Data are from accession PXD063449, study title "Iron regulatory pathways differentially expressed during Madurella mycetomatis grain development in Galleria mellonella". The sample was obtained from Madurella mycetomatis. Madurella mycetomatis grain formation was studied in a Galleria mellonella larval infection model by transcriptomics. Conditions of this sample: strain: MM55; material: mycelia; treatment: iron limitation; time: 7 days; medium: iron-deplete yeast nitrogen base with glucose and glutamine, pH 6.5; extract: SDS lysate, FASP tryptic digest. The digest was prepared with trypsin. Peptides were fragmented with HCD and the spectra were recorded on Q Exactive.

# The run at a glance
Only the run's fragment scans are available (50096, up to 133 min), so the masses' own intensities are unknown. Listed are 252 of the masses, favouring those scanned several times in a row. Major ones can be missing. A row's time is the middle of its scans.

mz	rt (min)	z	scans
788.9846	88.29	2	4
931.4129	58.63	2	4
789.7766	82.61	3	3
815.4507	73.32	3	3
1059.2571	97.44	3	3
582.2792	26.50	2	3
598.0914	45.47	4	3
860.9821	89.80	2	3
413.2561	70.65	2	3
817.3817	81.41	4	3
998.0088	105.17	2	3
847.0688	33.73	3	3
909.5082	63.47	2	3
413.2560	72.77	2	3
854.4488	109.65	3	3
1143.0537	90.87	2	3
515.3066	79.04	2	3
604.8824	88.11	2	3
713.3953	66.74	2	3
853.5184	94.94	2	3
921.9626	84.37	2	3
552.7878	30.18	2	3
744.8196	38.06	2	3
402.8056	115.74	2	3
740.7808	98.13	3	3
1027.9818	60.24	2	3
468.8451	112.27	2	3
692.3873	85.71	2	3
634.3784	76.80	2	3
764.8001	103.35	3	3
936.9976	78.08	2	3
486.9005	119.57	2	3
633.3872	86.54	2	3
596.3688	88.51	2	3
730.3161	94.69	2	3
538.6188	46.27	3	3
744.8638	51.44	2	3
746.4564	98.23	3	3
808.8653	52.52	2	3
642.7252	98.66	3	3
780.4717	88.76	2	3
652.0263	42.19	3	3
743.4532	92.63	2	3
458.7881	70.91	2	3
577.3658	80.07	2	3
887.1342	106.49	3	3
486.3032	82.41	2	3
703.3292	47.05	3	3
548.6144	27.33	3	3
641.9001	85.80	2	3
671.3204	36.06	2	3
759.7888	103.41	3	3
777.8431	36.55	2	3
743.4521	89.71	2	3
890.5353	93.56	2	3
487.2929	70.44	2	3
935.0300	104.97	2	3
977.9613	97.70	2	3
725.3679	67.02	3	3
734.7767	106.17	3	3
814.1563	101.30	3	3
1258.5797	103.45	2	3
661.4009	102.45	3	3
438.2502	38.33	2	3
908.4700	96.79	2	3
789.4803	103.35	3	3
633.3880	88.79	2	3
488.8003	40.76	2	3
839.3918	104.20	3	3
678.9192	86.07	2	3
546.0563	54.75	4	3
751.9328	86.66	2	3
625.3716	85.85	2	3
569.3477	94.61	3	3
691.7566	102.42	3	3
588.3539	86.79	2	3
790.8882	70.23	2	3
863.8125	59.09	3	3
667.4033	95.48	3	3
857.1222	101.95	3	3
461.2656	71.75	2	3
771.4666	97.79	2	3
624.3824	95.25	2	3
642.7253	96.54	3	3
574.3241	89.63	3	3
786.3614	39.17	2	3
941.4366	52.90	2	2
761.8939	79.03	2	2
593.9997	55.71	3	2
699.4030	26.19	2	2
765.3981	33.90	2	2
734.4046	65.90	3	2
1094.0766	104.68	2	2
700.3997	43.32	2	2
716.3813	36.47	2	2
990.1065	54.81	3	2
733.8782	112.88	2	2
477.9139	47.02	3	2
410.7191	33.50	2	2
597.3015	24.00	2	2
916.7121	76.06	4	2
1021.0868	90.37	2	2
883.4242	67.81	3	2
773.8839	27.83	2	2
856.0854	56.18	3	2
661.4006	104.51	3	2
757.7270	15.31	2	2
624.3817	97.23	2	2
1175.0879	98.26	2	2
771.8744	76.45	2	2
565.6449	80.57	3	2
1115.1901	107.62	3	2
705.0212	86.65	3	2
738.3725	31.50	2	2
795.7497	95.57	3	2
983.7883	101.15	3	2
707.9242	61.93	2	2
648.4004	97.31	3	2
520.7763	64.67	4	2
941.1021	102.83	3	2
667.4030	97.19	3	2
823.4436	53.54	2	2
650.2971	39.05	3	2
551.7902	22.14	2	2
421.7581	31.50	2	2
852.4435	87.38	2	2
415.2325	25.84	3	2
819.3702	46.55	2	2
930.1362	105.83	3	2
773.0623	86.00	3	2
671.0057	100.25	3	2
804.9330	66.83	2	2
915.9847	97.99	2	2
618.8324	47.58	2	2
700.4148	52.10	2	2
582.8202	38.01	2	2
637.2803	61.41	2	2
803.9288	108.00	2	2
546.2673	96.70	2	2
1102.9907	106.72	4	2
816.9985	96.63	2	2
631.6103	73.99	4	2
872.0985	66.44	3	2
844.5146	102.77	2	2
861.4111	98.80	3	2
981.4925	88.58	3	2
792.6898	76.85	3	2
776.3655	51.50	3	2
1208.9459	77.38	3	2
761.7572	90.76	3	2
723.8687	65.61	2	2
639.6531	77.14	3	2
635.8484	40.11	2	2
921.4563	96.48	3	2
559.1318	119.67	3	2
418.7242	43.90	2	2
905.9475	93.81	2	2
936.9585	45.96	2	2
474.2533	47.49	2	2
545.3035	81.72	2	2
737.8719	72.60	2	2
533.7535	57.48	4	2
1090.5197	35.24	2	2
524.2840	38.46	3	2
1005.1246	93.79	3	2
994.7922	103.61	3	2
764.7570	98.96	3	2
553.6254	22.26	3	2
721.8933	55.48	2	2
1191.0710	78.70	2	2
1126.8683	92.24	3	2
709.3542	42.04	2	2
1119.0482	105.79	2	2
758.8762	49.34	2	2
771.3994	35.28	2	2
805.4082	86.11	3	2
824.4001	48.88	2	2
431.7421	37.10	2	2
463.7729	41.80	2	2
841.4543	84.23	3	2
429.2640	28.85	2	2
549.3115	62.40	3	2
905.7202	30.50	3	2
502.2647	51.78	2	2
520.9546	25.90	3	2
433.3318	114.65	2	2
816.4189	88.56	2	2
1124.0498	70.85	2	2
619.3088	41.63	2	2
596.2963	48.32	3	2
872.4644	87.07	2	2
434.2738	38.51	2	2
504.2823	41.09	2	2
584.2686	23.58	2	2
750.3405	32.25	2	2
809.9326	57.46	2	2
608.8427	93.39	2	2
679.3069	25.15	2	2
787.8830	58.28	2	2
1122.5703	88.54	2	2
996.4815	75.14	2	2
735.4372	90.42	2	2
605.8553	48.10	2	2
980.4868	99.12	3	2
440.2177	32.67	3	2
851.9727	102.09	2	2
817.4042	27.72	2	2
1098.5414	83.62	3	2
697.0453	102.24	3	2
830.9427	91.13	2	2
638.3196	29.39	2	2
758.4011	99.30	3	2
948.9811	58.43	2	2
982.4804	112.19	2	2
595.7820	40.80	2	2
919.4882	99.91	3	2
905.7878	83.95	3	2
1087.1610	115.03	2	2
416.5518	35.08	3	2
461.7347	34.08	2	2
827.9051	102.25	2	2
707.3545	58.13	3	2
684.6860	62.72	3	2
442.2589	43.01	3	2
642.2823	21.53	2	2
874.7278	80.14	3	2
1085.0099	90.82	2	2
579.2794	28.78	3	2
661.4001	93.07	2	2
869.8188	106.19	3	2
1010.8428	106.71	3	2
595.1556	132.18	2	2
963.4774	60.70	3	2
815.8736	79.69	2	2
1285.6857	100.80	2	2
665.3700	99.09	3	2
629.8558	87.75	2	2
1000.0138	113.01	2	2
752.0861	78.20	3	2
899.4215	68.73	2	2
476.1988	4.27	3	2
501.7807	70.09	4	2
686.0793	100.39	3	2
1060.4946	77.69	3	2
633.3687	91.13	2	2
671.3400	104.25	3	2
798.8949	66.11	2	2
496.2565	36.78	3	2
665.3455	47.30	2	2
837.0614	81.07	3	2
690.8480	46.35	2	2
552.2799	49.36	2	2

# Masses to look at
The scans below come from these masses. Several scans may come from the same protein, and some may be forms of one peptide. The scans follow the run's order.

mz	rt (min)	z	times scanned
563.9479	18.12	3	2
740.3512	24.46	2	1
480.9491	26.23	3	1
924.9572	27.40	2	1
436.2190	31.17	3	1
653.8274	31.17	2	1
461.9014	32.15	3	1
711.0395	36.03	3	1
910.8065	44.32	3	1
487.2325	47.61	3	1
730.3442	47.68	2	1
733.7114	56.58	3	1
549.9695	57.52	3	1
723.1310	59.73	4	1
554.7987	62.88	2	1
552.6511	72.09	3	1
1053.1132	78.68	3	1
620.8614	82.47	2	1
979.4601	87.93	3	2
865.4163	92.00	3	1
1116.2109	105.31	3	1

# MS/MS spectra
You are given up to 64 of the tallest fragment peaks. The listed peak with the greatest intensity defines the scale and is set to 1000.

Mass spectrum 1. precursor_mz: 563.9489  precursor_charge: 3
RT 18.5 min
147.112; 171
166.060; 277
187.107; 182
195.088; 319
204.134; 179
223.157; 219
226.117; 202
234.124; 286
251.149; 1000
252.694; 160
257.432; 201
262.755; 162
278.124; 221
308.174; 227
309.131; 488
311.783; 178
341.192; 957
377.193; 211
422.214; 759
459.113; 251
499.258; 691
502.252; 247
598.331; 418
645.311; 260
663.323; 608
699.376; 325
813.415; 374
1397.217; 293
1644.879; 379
Ions assigned:
ion	m/z
y1 +K	147.112
y2 +G	204.134
y3 +H	341.192
y5 +SA	499.258
y6 +V	598.331
y7 +T	699.376
y8 +N	813.415
b2 +IH	251.149
b3 +G	308.174
b4 +N	422.214
b7 +PSG	663.323
y2-NH3	187.107
b7-H2O	645.311
a2	223.157
internal HG	195.088
internal HGN	309.131
Peptide matches:
1. IHGNPSGVDNTVSAHGK (99%)
Source protein: Mevalonate kinase (MMYC01_209764, A0A175VP82)

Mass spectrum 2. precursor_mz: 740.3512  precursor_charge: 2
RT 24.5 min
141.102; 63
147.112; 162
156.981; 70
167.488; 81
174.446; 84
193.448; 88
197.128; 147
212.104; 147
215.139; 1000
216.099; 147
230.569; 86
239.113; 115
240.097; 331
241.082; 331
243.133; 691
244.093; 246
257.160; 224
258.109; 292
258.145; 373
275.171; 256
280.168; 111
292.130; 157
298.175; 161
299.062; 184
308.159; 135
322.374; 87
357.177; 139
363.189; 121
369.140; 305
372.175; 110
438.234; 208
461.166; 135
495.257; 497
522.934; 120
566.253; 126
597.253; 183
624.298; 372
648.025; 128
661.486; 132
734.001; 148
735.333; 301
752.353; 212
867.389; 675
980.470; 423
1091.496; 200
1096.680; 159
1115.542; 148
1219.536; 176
Ions assigned:
ion	m/z
y1 +K	147.112
y2 +Q	275.171
y3 +Y	438.234
y4 +G	495.257
y5 +E	624.298
y6 +Q	752.353
y7 +D	867.389
y8 +L	980.470
b2 +LE	243.133
b3 +E	372.175
y2-H2O	257.160
y2-NH3	258.145
y6-NH3	735.333
y9-NH3	1091.496
a2	215.139
internal DQ-CO	216.099
internal EQ-H2O	240.097
internal DQ	244.093
internal EQ	258.109
internal YQ	292.130
internal QLD	357.177
Peptide matches:
1. LEEQLDQEGYQK (99%)
Source protein: Mevalonate kinase (MMYC01_209764, A0A175VP82)

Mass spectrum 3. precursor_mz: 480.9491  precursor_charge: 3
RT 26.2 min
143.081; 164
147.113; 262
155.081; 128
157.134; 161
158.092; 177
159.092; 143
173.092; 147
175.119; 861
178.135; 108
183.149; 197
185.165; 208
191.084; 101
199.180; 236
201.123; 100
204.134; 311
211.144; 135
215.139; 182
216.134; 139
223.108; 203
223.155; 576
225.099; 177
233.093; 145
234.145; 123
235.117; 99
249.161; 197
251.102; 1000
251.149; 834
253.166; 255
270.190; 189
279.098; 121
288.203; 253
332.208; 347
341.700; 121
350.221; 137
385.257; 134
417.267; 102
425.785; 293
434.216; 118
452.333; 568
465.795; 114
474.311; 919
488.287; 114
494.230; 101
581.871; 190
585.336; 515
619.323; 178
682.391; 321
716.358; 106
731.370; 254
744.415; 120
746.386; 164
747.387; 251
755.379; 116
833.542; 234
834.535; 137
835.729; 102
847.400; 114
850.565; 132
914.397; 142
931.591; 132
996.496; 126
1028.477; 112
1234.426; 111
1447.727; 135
Ions assigned:
ion	m/z
y1 +R	175.119
y2 +L	288.203
y3 +P	385.257
y7	850.565
y7²⁺	425.785
y8²⁺ +P	474.311
y10²⁺ +SK	581.871
b2 +DY	279.098
b4 +SK	494.230
y1-NH3	158.092
y2-H2O	270.190
y7-NH3	833.542
y7-NH3²⁺	417.267
y8-NH3²⁺	465.795
a2	251.102
Peptide matches:
1. DYSKPPLVRPLR (99%)
Source protein: Mevalonate kinase (MMYC01_209764, A0A175VP82)

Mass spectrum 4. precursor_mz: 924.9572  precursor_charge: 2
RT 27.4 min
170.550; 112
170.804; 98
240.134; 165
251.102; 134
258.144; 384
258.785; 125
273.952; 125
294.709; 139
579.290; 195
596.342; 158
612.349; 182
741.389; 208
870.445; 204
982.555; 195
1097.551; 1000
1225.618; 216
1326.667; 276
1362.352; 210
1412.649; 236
Ions assigned:
ion	m/z
b5	612.349
b6 +E	741.389
b9 +QLD	1097.551
b10 +Q	1225.618
y2-NH3	258.144
Peptide matches:
1. VNRLEEQLDQEGYQK (90%)
Source protein: Mevalonate kinase (MMYC01_209764, A0A175VP82)

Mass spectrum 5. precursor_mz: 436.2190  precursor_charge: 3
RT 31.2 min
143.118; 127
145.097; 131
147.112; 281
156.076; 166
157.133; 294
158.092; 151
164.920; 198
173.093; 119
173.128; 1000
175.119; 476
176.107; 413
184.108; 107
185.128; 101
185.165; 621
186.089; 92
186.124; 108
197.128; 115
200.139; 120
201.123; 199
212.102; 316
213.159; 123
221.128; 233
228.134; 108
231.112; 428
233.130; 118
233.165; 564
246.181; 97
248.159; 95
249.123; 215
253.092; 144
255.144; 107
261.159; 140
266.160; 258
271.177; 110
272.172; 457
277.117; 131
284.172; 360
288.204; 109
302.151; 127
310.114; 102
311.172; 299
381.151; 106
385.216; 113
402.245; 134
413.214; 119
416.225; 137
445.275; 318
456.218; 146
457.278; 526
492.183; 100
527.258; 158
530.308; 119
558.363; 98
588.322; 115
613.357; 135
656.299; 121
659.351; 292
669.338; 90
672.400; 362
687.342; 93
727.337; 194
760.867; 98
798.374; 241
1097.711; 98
Ions assigned:
ion	m/z
y1 +K	147.112
y2 +H	284.172
y4 +GD	456.218
y5 +A	527.258
y6 +E	656.299
y7 +A	727.337
y8 +A	798.374
b2 +FI	261.159
y2-H2O	266.160
a2	233.165
Peptide matches:
1. FIFTAAEAGDHK (99%)
Source protein: Protein ERP1 (MMYC01_208879, A0A175VTC3)

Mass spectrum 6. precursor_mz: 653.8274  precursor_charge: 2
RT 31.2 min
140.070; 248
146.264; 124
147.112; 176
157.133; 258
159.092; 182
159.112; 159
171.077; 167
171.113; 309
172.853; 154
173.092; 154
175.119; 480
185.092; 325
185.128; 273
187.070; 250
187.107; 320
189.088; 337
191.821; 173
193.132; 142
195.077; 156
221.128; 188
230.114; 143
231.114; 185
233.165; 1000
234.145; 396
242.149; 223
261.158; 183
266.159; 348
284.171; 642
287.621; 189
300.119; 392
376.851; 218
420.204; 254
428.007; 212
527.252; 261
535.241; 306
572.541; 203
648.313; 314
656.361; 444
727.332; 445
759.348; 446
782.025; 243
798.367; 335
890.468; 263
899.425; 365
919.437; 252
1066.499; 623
The same neutral mass as scan 5, at another charge and at about the same time. Shared peaks include that scan's b2, y1, y2, y5, y7 and y8.
Ions assigned:
ion	m/z
y1 +K	147.112
y2 +H	284.171
y5 +AGD	527.252
y7 +AE	727.332
y8 +A	798.367
y9 +T	899.425
b2 +FI	261.158
y2-H2O	266.159
a2	233.165
Peptide matches:
1. FIFTAAEAGDHK (99%)
Source protein: Protein ERP1 (MMYC01_208879, A0A175VTC3)

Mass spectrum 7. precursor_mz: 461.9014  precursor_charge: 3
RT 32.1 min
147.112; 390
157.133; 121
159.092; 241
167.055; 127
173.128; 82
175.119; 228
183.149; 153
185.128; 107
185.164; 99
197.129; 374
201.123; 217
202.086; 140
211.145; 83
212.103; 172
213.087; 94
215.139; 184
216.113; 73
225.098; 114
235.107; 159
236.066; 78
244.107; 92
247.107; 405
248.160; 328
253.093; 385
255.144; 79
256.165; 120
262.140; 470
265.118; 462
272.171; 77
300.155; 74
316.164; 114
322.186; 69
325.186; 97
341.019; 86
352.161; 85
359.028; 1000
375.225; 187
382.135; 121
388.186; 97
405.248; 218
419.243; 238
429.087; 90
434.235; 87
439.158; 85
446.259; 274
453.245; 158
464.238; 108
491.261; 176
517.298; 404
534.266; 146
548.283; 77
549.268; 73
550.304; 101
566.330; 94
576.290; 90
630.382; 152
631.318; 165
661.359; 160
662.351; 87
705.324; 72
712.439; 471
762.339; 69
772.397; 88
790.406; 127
Ions assigned:
ion	m/z
y1 +K	147.112
y2 +T	248.160
y3 +W	434.235
y4 +G	491.261
y6 +GI	661.359
y7 +E	790.406
y8²⁺ +H	464.238
y6-H2O²⁺	322.186
y7-H2O	772.397
b6-H2O	705.324
b7-H2O	762.339
a2	215.139
immonium W	159.092
Peptide matches:
1. ELVDHEGIGWTK (99%)
Source protein: Mevalonate kinase (MMYC01_209764, A0A175VP82)

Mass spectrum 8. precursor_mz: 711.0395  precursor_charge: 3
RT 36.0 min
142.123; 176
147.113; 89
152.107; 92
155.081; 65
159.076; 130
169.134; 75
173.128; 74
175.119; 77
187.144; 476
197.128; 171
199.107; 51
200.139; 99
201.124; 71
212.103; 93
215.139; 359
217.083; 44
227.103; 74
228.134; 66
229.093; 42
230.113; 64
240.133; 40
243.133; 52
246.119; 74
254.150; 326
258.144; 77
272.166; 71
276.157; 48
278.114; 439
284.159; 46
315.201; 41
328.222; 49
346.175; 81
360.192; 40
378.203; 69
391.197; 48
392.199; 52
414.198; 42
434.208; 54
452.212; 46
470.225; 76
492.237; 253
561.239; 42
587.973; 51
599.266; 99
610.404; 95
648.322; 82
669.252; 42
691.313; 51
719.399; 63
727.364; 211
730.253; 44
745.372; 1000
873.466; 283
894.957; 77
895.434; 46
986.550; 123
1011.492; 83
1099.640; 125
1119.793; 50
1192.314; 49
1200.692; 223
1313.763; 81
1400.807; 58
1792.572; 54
Ions assigned:
ion	m/z
y1 +K	147.113
y2 +E	276.157
y4 +SE	492.237
y6 +GV	648.322
y7 +P	745.372
y8 +K	873.466
y9 +L	986.550
y10 +L	1099.640
y11 +T	1200.692
y12 +I	1313.763
y13 +S	1400.807
y18²⁺	894.957
b2 +LT	215.139
y2-H2O	258.144
y7-H2O	727.364
b2-H2O	197.128
b3-H2O	254.150
a2	187.144
internal PG	155.081
internal TG	159.076
internal SI-CO	173.128
internal SI	201.124
internal TGA-H2O	212.103
internal SE	217.083
internal GGGG	229.093
internal TGA	230.113
internal ITL	328.222
internal PGVSE	470.225
internal PGVSEE	599.266
Peptide matches:
1. LTGAGGGGC(cam)SITLLKPGVSEEK (99%)
Source protein: Mevalonate kinase (MMYC01_209764, A0A175VP82)

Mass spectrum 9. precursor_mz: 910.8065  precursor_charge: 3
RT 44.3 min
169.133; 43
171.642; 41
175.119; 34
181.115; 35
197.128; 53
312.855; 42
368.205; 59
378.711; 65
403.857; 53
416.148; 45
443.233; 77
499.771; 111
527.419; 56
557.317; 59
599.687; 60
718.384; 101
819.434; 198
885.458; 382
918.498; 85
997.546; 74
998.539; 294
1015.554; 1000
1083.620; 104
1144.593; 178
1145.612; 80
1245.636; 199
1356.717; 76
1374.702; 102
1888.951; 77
Ions assigned:
ion	m/z
y1 +R	175.119
b2 +VP	197.128
b8	885.458
b9 +I	998.539
a2	169.133
Peptide matches:
1. VPVANFWAIRSHTLRAEAEEEFR isolated at M+2 (60%)
Source protein: BTB domain-containing protein (MMYC01_204159, A0A175W635), if the peptide is right

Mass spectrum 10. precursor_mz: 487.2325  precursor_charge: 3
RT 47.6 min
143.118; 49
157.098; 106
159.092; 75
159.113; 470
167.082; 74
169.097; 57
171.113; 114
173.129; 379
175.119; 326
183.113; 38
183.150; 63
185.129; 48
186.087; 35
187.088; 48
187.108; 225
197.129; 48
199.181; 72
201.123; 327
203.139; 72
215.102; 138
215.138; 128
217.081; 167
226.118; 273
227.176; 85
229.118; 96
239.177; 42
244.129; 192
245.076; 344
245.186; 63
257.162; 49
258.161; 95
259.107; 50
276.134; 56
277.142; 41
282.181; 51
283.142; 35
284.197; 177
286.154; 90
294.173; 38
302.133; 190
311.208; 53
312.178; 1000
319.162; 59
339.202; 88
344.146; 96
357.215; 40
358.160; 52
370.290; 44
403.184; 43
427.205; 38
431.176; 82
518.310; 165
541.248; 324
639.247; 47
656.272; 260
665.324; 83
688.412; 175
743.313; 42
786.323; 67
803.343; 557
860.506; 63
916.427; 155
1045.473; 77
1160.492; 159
Ions assigned:
ion	m/z
y1 +R	175.119
y2 +H	312.178
y3 +D	427.205
y4 +N	541.248
y5 +D	656.272
y6 +F	803.343
y7 +I	916.427
y8 +E	1045.473
y9 +D	1160.492
b2 +IS	201.123
y5-NH3	639.247
y6-NH3	786.323
b2-H2O	183.113
b3-H2O	282.181
a2	173.129
internal SV-CO	159.113
internal SV-H2O	169.097
internal SV	187.108
internal VD	215.102
internal DE-CO	217.081
internal DE	245.076
internal SVD	302.133
internal VDE	344.146
internal DEI	358.160
internal SVDE	431.176
Peptide matches:
1. ISVDEIFDNDHR (99%)
Source protein: Protein ERP1 (MMYC01_208879, A0A175VTC3)

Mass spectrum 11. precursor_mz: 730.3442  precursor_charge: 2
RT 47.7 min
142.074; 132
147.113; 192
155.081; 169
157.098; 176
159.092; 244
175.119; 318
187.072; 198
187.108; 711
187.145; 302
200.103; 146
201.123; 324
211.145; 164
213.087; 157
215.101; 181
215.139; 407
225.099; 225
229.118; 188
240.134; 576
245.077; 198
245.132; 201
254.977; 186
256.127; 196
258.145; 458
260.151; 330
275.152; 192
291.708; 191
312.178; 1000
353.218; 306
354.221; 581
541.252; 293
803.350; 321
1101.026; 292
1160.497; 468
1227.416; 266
Same neutral mass as scan 10, in a different charge state and at about the same time. Recurring here: scan 10's b2, y1, y2, y4, y6 and y9.
Ions assigned:
ion	m/z
y1 +R	175.119
y2 +H	312.178
y4 +ND	541.252
y6 +FD	803.350
y9 +DEI	1160.497
b2 +IS	201.123
Peptide matches:
1. ISVDEIFDNDHR (99%)
Source protein: Protein ERP1 (MMYC01_208879, A0A175VTC3)

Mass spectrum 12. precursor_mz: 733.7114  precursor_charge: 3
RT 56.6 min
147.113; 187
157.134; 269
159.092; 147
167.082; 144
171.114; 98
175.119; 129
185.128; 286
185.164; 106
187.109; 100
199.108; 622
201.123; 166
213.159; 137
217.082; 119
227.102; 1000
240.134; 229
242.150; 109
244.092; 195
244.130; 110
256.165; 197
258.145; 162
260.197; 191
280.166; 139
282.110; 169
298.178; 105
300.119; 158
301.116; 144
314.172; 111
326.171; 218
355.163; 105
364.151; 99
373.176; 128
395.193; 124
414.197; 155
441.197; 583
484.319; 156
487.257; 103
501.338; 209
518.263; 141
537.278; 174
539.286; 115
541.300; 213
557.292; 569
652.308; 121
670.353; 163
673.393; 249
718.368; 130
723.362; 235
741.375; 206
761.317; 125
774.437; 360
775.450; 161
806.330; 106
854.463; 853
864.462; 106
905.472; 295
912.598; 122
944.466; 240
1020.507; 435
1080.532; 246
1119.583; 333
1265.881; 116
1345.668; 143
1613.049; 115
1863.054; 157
Ions assigned:
ion	m/z
y1 +K	147.113
y2 +L	260.197
y4 +QL	501.338
y6 +GD	673.393
y7 +T	774.437
y8 +M	905.472
y9 +D	1020.507
y10 +V	1119.583
y12 +PE	1345.668
b2 +AL	185.128
b3 +E	314.172
b5 +KD	557.292
b7 +PS	741.375
b8 +I	854.463
y4-NH3	484.319
b5-H2O	539.286
b7-H2O	723.362
a2	157.134
internal PSI-H2O	280.166
internal DPS-H2O	282.110
internal PSI	298.178
internal DPS	300.119
internal GDQ	301.116
internal PEV	326.171
internal GDQL	414.197
internal PEVD	441.197
Peptide matches:
1. ALEKDPSIPEVDMTGDQLLK (99%)
Source protein: BTB domain-containing protein (MMYC01_204159, A0A175W635)

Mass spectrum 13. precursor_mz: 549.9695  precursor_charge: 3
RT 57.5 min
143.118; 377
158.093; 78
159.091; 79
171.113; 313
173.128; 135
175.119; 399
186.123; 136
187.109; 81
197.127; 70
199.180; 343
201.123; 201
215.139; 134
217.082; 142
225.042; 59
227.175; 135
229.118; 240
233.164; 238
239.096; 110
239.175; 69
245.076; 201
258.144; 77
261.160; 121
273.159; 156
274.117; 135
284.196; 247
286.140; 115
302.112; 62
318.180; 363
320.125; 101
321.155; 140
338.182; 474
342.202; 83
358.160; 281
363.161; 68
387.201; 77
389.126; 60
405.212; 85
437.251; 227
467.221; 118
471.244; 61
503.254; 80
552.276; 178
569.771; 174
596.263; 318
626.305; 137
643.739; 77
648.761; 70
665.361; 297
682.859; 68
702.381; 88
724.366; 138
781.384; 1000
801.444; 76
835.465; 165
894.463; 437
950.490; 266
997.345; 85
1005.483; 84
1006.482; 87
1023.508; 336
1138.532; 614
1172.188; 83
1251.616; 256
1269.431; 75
Ions assigned:
ion	m/z
y1 +R	175.119
y2 +Y	338.182
y3 +E	467.221
y4 +E	596.263
y5 +K	724.366
y6 +G	781.384
y7 +L	894.463
y8 +E	1023.508
y9 +D	1138.532
y9²⁺	569.771
y10 +L	1251.616
y10²⁺	626.305
y11²⁺ +L	682.859
b2 +LG	171.113
b3 +I	284.196
y1-NH3	158.093
y2-NH3	321.155
y8-H2O	1005.483
y8-NH3	1006.482
y8-H2O²⁺	503.254
a2	143.118
internal GK	186.123
internal IL-CO	199.180
internal LD-CO	201.123
internal DE-CO	217.082
internal IL	227.175
internal LD	229.118
internal DE	245.076
internal KE	258.144
internal LLD	342.202
internal LDE	358.160
internal LLDE	471.244
Peptide matches:
1. LGILLDELGKEEYR (99%)
Source protein: 5'-3' exoribonuclease (MMYC01_201463, A0A175WCE2)

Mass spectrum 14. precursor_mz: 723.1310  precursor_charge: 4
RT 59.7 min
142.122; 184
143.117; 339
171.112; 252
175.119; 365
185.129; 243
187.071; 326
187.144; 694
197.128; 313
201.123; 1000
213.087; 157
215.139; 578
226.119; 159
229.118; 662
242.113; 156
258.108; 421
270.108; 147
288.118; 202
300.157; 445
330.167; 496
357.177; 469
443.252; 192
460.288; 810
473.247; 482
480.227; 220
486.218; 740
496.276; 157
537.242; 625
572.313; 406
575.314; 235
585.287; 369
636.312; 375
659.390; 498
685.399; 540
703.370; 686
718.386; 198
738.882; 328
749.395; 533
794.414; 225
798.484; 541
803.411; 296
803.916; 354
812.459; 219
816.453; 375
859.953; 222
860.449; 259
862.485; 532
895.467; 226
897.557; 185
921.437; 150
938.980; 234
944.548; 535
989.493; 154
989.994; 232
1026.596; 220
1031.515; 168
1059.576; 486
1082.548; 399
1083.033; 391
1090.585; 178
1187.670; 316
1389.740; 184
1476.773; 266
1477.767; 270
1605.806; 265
Ions assigned:
ion	m/z
y1 +R	175.119
y4 +LAT	460.288
y5 +D	575.314
y6 +Q	703.370
y7 +I	816.453
y8 +K	944.548
y9 +D	1059.576
y10 +K	1187.670
y12 +SD	1389.740
y13 +S	1476.773
y13²⁺	738.882
y14 +E	1605.806
y14²⁺	803.411
y15²⁺ +I	859.953
y16²⁺ +A	895.467
y17²⁺ +S	938.980
y18²⁺ +T	989.493
y20²⁺ +GE	1082.548
b2 +LT	215.139
b4 +LD	443.252
y14-H2O²⁺	794.414
b2-H2O	197.128
a2	187.144
internal GET-H2O	270.108
internal GET	288.118
internal DIA	300.157
internal TLD	330.167
y14²⁺ 13C	803.916
y15²⁺ 13C	860.449
y18²⁺ 13C	989.994
y13 13C	1477.767
Peptide matches:
1. LTLDIAVGETSAIESSDKDKIQDLATR (99%)
Source protein: Protein ERP1 (MMYC01_208879, A0A175VTC3)
Looks chimeric with: DIQEVILVGGM(ox)TR, charge 2, m/z 723.89; its peaks: b2 229.118, b3 357.177, y4 480.227, b4 486.218, y5 537.242, b5 585.287, y6 636.312, y7 749.395, y8 862.485, y10 1090.585

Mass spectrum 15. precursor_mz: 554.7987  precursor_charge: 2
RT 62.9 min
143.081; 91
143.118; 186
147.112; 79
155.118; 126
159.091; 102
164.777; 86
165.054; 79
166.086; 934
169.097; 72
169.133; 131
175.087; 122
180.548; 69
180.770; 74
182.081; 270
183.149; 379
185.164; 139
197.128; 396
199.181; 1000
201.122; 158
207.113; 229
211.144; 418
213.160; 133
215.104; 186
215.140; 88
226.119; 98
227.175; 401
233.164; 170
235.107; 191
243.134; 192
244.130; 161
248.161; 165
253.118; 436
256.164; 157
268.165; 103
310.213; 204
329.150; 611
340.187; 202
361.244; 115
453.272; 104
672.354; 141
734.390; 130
Ions assigned: nothing assigned
Peptide matches: unidentified

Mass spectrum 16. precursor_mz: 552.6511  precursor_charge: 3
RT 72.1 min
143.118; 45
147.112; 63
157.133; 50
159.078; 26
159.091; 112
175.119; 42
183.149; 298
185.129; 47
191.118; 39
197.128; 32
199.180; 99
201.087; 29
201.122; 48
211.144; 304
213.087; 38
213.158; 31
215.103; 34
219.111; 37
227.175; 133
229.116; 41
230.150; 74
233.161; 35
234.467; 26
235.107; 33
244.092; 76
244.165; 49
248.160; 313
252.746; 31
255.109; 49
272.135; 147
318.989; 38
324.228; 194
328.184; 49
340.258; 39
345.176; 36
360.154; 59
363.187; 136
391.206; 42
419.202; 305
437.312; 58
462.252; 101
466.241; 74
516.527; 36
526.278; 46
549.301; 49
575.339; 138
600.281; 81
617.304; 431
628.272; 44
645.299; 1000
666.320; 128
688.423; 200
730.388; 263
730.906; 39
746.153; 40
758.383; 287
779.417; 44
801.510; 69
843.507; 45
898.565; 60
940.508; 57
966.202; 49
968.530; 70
Ions assigned:
ion	m/z
y1 +K	147.112
y2 +T	248.160
y3 +D	363.187
y4 +V	462.252
y5 +L	575.339
y6 +I	688.423
y7 +L	801.510
y8 +P	898.565
b2 +RD	272.135
b3 +F	419.202
b5 +PE	645.299
b6 +L	758.383
b8 +PL	968.530
y2-H2O	230.150
y3-H2O	345.176
b2-NH3	255.109
b5-NH3	628.272
a3	391.206
a5	617.304
a6	730.388
internal LP-CO	183.149
internal LI-CO	199.180
internal LP	211.144
internal LV	213.158
internal VD	215.103
internal LI	227.175
internal LPL	324.228
internal LVD	328.184
internal LIL	340.258
internal DFP	360.154
internal LPLI	437.312
Peptide matches:
1. RDFPELPLILVDTK (99%)
Source protein: Mevalonate kinase (MMYC01_209764, A0A175VP82)

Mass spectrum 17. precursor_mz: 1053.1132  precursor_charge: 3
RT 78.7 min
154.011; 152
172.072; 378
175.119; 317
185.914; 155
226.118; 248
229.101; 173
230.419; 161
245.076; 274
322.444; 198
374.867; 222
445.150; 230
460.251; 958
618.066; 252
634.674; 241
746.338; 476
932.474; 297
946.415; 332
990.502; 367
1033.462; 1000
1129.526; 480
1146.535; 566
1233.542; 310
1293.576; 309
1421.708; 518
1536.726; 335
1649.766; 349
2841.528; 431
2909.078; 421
Ions assigned:
ion	m/z
y1 +R	175.119
y4 +GVE	460.251
y7 +GND	746.338
y9 +AE	946.415
y10 +S	1033.462
y11 +L	1146.535
y13 +KF	1421.708
y14 +D	1536.726
b2 +NG	172.072
y11-NH3	1129.526
internal DE	245.076
Peptide matches:
1. NGMDEDDEGGMEIDLDKFLSAEGNDGVER (90%)
Source protein: Mevalonate kinase (MMYC01_209764, A0A175VP82)

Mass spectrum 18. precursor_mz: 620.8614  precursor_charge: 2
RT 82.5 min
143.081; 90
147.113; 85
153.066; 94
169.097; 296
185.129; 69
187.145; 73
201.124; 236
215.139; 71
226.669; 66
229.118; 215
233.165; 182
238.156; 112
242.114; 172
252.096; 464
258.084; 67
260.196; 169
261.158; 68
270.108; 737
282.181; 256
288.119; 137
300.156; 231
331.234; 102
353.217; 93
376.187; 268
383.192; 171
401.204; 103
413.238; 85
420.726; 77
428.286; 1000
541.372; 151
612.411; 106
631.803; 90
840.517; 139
Ions assigned:
ion	m/z
y1 +K	147.113
y2 +L	260.196
y3 +A	331.234
y4 +P	428.286
y5 +L	541.372
y6 +A	612.411
y8 +DI	840.517
b3 +(ac)-GST	288.119
b4 +I	401.204
b3-H2O	270.108
b4-H2O	383.192
internal PA	169.097
internal IA	185.129
internal TI-CO	187.145
internal ID-CO	201.124
internal TI	215.139
internal ID	229.118
internal ALP	282.181
internal DIA	300.156
internal ALPA	353.217
internal IDIA	413.238
Peptide matches:
1. (ac)-GSTIDIALPALK (99%)
Source protein: Pdp3-interacting factor 1 (MMYC01_201621, A0A175WBZ9)

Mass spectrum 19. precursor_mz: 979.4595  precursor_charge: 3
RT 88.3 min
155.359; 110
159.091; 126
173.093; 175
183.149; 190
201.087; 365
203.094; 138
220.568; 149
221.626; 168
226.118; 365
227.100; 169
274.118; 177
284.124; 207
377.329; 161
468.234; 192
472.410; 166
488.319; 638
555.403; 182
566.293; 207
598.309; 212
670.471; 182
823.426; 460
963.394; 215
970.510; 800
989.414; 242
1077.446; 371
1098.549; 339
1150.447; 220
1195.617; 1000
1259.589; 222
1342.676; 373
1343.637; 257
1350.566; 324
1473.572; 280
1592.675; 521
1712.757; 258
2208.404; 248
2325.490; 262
Ions assigned:
ion	m/z
y4	488.319
y7 +GYD	823.426
y8 +F	970.510
y9 +Q	1098.549
y10 +P	1195.617
y10²⁺	598.309
y11 +F	1342.676
b2 +AE	201.087
b9	1077.446
b11 +LC(cam)	1350.566
b13 +LE	1592.675
a2	173.093
internal PQ	226.118
Peptide matches:
1. AEAEEEFRDLC(cam)LEFPQFGYDVLTR isolated at M+2 (90%)
Source protein: BTB domain-containing protein (MMYC01_204159, A0A175W635)

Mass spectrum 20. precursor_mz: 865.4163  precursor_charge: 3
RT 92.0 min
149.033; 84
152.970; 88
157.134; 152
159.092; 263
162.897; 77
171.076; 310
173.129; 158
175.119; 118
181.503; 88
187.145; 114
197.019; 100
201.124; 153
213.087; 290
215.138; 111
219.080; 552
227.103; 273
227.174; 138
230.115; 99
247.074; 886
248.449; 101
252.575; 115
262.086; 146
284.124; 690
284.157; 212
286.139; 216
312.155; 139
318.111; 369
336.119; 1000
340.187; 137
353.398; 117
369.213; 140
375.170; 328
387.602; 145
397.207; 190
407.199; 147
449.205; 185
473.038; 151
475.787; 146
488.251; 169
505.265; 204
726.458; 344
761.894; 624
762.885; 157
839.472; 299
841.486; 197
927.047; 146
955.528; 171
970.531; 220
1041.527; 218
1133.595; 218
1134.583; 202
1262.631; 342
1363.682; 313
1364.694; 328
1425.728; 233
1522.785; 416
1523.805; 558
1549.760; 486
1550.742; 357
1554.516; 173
Ions assigned:
ion	m/z
y7	726.458
y8 +D	841.486
y9 +E	970.531
y10 +Y	1133.595
y11 +E	1262.631
y12 +T	1363.682
y13 +W	1549.760
b2 +DM	247.074
b3 +A	318.111
y2-NH3	201.124
a2	219.080
internal VAD	286.139
immonium W	159.092
y12 13C	1364.694
Peptide matches:
1. DMALDTVADIWTEYEDARPLAAK (90%)
Source protein: mRNA cleavage and polyadenylation specificity factor complex subunit pta1 (MMYC01_205018, A0A175W2G9)

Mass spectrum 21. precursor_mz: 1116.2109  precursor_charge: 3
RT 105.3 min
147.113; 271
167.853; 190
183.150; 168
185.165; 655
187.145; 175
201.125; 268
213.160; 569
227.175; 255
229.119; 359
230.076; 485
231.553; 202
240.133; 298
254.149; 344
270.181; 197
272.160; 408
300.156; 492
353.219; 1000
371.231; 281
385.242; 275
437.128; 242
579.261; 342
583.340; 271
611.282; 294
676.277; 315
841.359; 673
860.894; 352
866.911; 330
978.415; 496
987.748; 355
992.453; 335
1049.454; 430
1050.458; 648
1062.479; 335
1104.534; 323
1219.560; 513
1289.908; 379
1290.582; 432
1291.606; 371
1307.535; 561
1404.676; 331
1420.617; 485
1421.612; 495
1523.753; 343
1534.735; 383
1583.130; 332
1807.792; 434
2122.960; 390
Ions assigned:
ion	m/z
y1 +K	147.113
y5	579.261
y7 +FD	841.359
y8 +H	978.415
y9 +A	1049.454
y11 +EE	1307.535
y12 +L	1420.617
y19	2122.960
b2 +LV	213.160
b3 +G	270.181
b4 +T	371.231
y6-H2O	676.277
b4-H2O	353.219
a2	185.165
internal GTI-H2O	254.149
internal GTI	272.160
internal LDA	300.156
internal GTIL	385.242
y12 13C	1421.612
Peptide matches:
1. LVGTILDAIDNVTNTSADLLEEAHFDTDSEK (90%)
Source protein: Mevalonate kinase (MMYC01_209764, A0A175VP82)

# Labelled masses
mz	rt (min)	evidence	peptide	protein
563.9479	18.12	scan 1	IHGNPSGVDNTVSAHGK	Mevalonate kinase (A0A175VP82)
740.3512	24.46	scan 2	LEEQLDQEGYQK	Mevalonate kinase (A0A175VP82)
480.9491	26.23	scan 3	DYSKPPLVRPLR	Mevalonate kinase (A0A175VP82)
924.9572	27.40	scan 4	VNRLEEQLDQEGYQK	Mevalonate kinase (A0A175VP82)
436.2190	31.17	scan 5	FIFTAAEAGDHK	Protein ERP1 (A0A175VTC3)
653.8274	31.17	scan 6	FIFTAAEAGDHK	Protein ERP1 (A0A175VTC3)
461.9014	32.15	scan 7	ELVDHEGIGWTK	Mevalonate kinase (A0A175VP82)
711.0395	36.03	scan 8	LTGAGGGGC(cam)SITLLKPGVSEEK	Mevalonate kinase (A0A175VP82)
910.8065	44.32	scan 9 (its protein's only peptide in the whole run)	VPVANFWAIRSHTLRAEAEEEFR isolated at M+2 (uncertain)	BTB domain-containing protein (A0A175W635), if the peptide is right (rests on one peptide)
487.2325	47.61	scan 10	ISVDEIFDNDHR	Protein ERP1 (A0A175VTC3)
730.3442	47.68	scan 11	ISVDEIFDNDHR	Protein ERP1 (A0A175VTC3)
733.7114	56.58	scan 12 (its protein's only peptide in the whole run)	ALEKDPSIPEVDMTGDQLLK	BTB domain-containing protein (A0A175W635) (rests on one peptide)
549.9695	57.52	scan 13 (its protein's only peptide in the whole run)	LGILLDELGKEEYR	5'-3' exoribonuclease (A0A175WCE2) (rests on one peptide)
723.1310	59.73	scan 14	LTLDIAVGETSAIESSDKDKIQDLATR	Protein ERP1 (A0A175VTC3)
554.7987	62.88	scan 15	unknown	-
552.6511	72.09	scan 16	RDFPELPLILVDTK	Mevalonate kinase (A0A175VP82)
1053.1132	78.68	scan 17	NGMDEDDEGGMEIDLDKFLSAEGNDGVER	Mevalonate kinase (A0A175VP82)
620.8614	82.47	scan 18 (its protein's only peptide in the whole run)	(ac)-GSTIDIALPALK	Pdp3-interacting factor 1 (A0A175WBZ9) (rests on one peptide)
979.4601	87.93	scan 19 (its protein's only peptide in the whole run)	AEAEEEFRDLC(cam)LEFPQFGYDVLTR isolated at M+2	BTB domain-containing protein (A0A175W635) (rests on one peptide)
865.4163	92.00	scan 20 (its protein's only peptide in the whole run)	DMALDTVADIWTEYEDARPLAAK	mRNA cleavage and polyadenylation specificity factor complex subunit pta1 (A0A175W2G9) (rests on one peptide)
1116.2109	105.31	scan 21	LVGTILDAIDNVTNTSADLLEEAHFDTDSEK	Mevalonate kinase (A0A175VP82)

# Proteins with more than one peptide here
- Scans 1, 2, 3, 4, 7, 8, 16, 17 and 21: 9 peptides of Mevalonate kinase (MMYC01_209764, A0A175VP82). These scans cover residues 268-284, 292-316, 338-368, 399-447 and 467-495 of its 514 residues.
- Scans 5, 6, 10, 11 and 14: 3 peptides of Protein ERP1 (MMYC01_208879, A0A175VTC3). These scans cover residues 65-76, 88-99 and 125-151 of its 219 residues.
- Scans 12 and 19: 2 peptides of BTB domain-containing protein (MMYC01_204159, A0A175W635). These scans cover residues 142-161 and 230-253 of its 286 residues. Scan 9 may belong here too.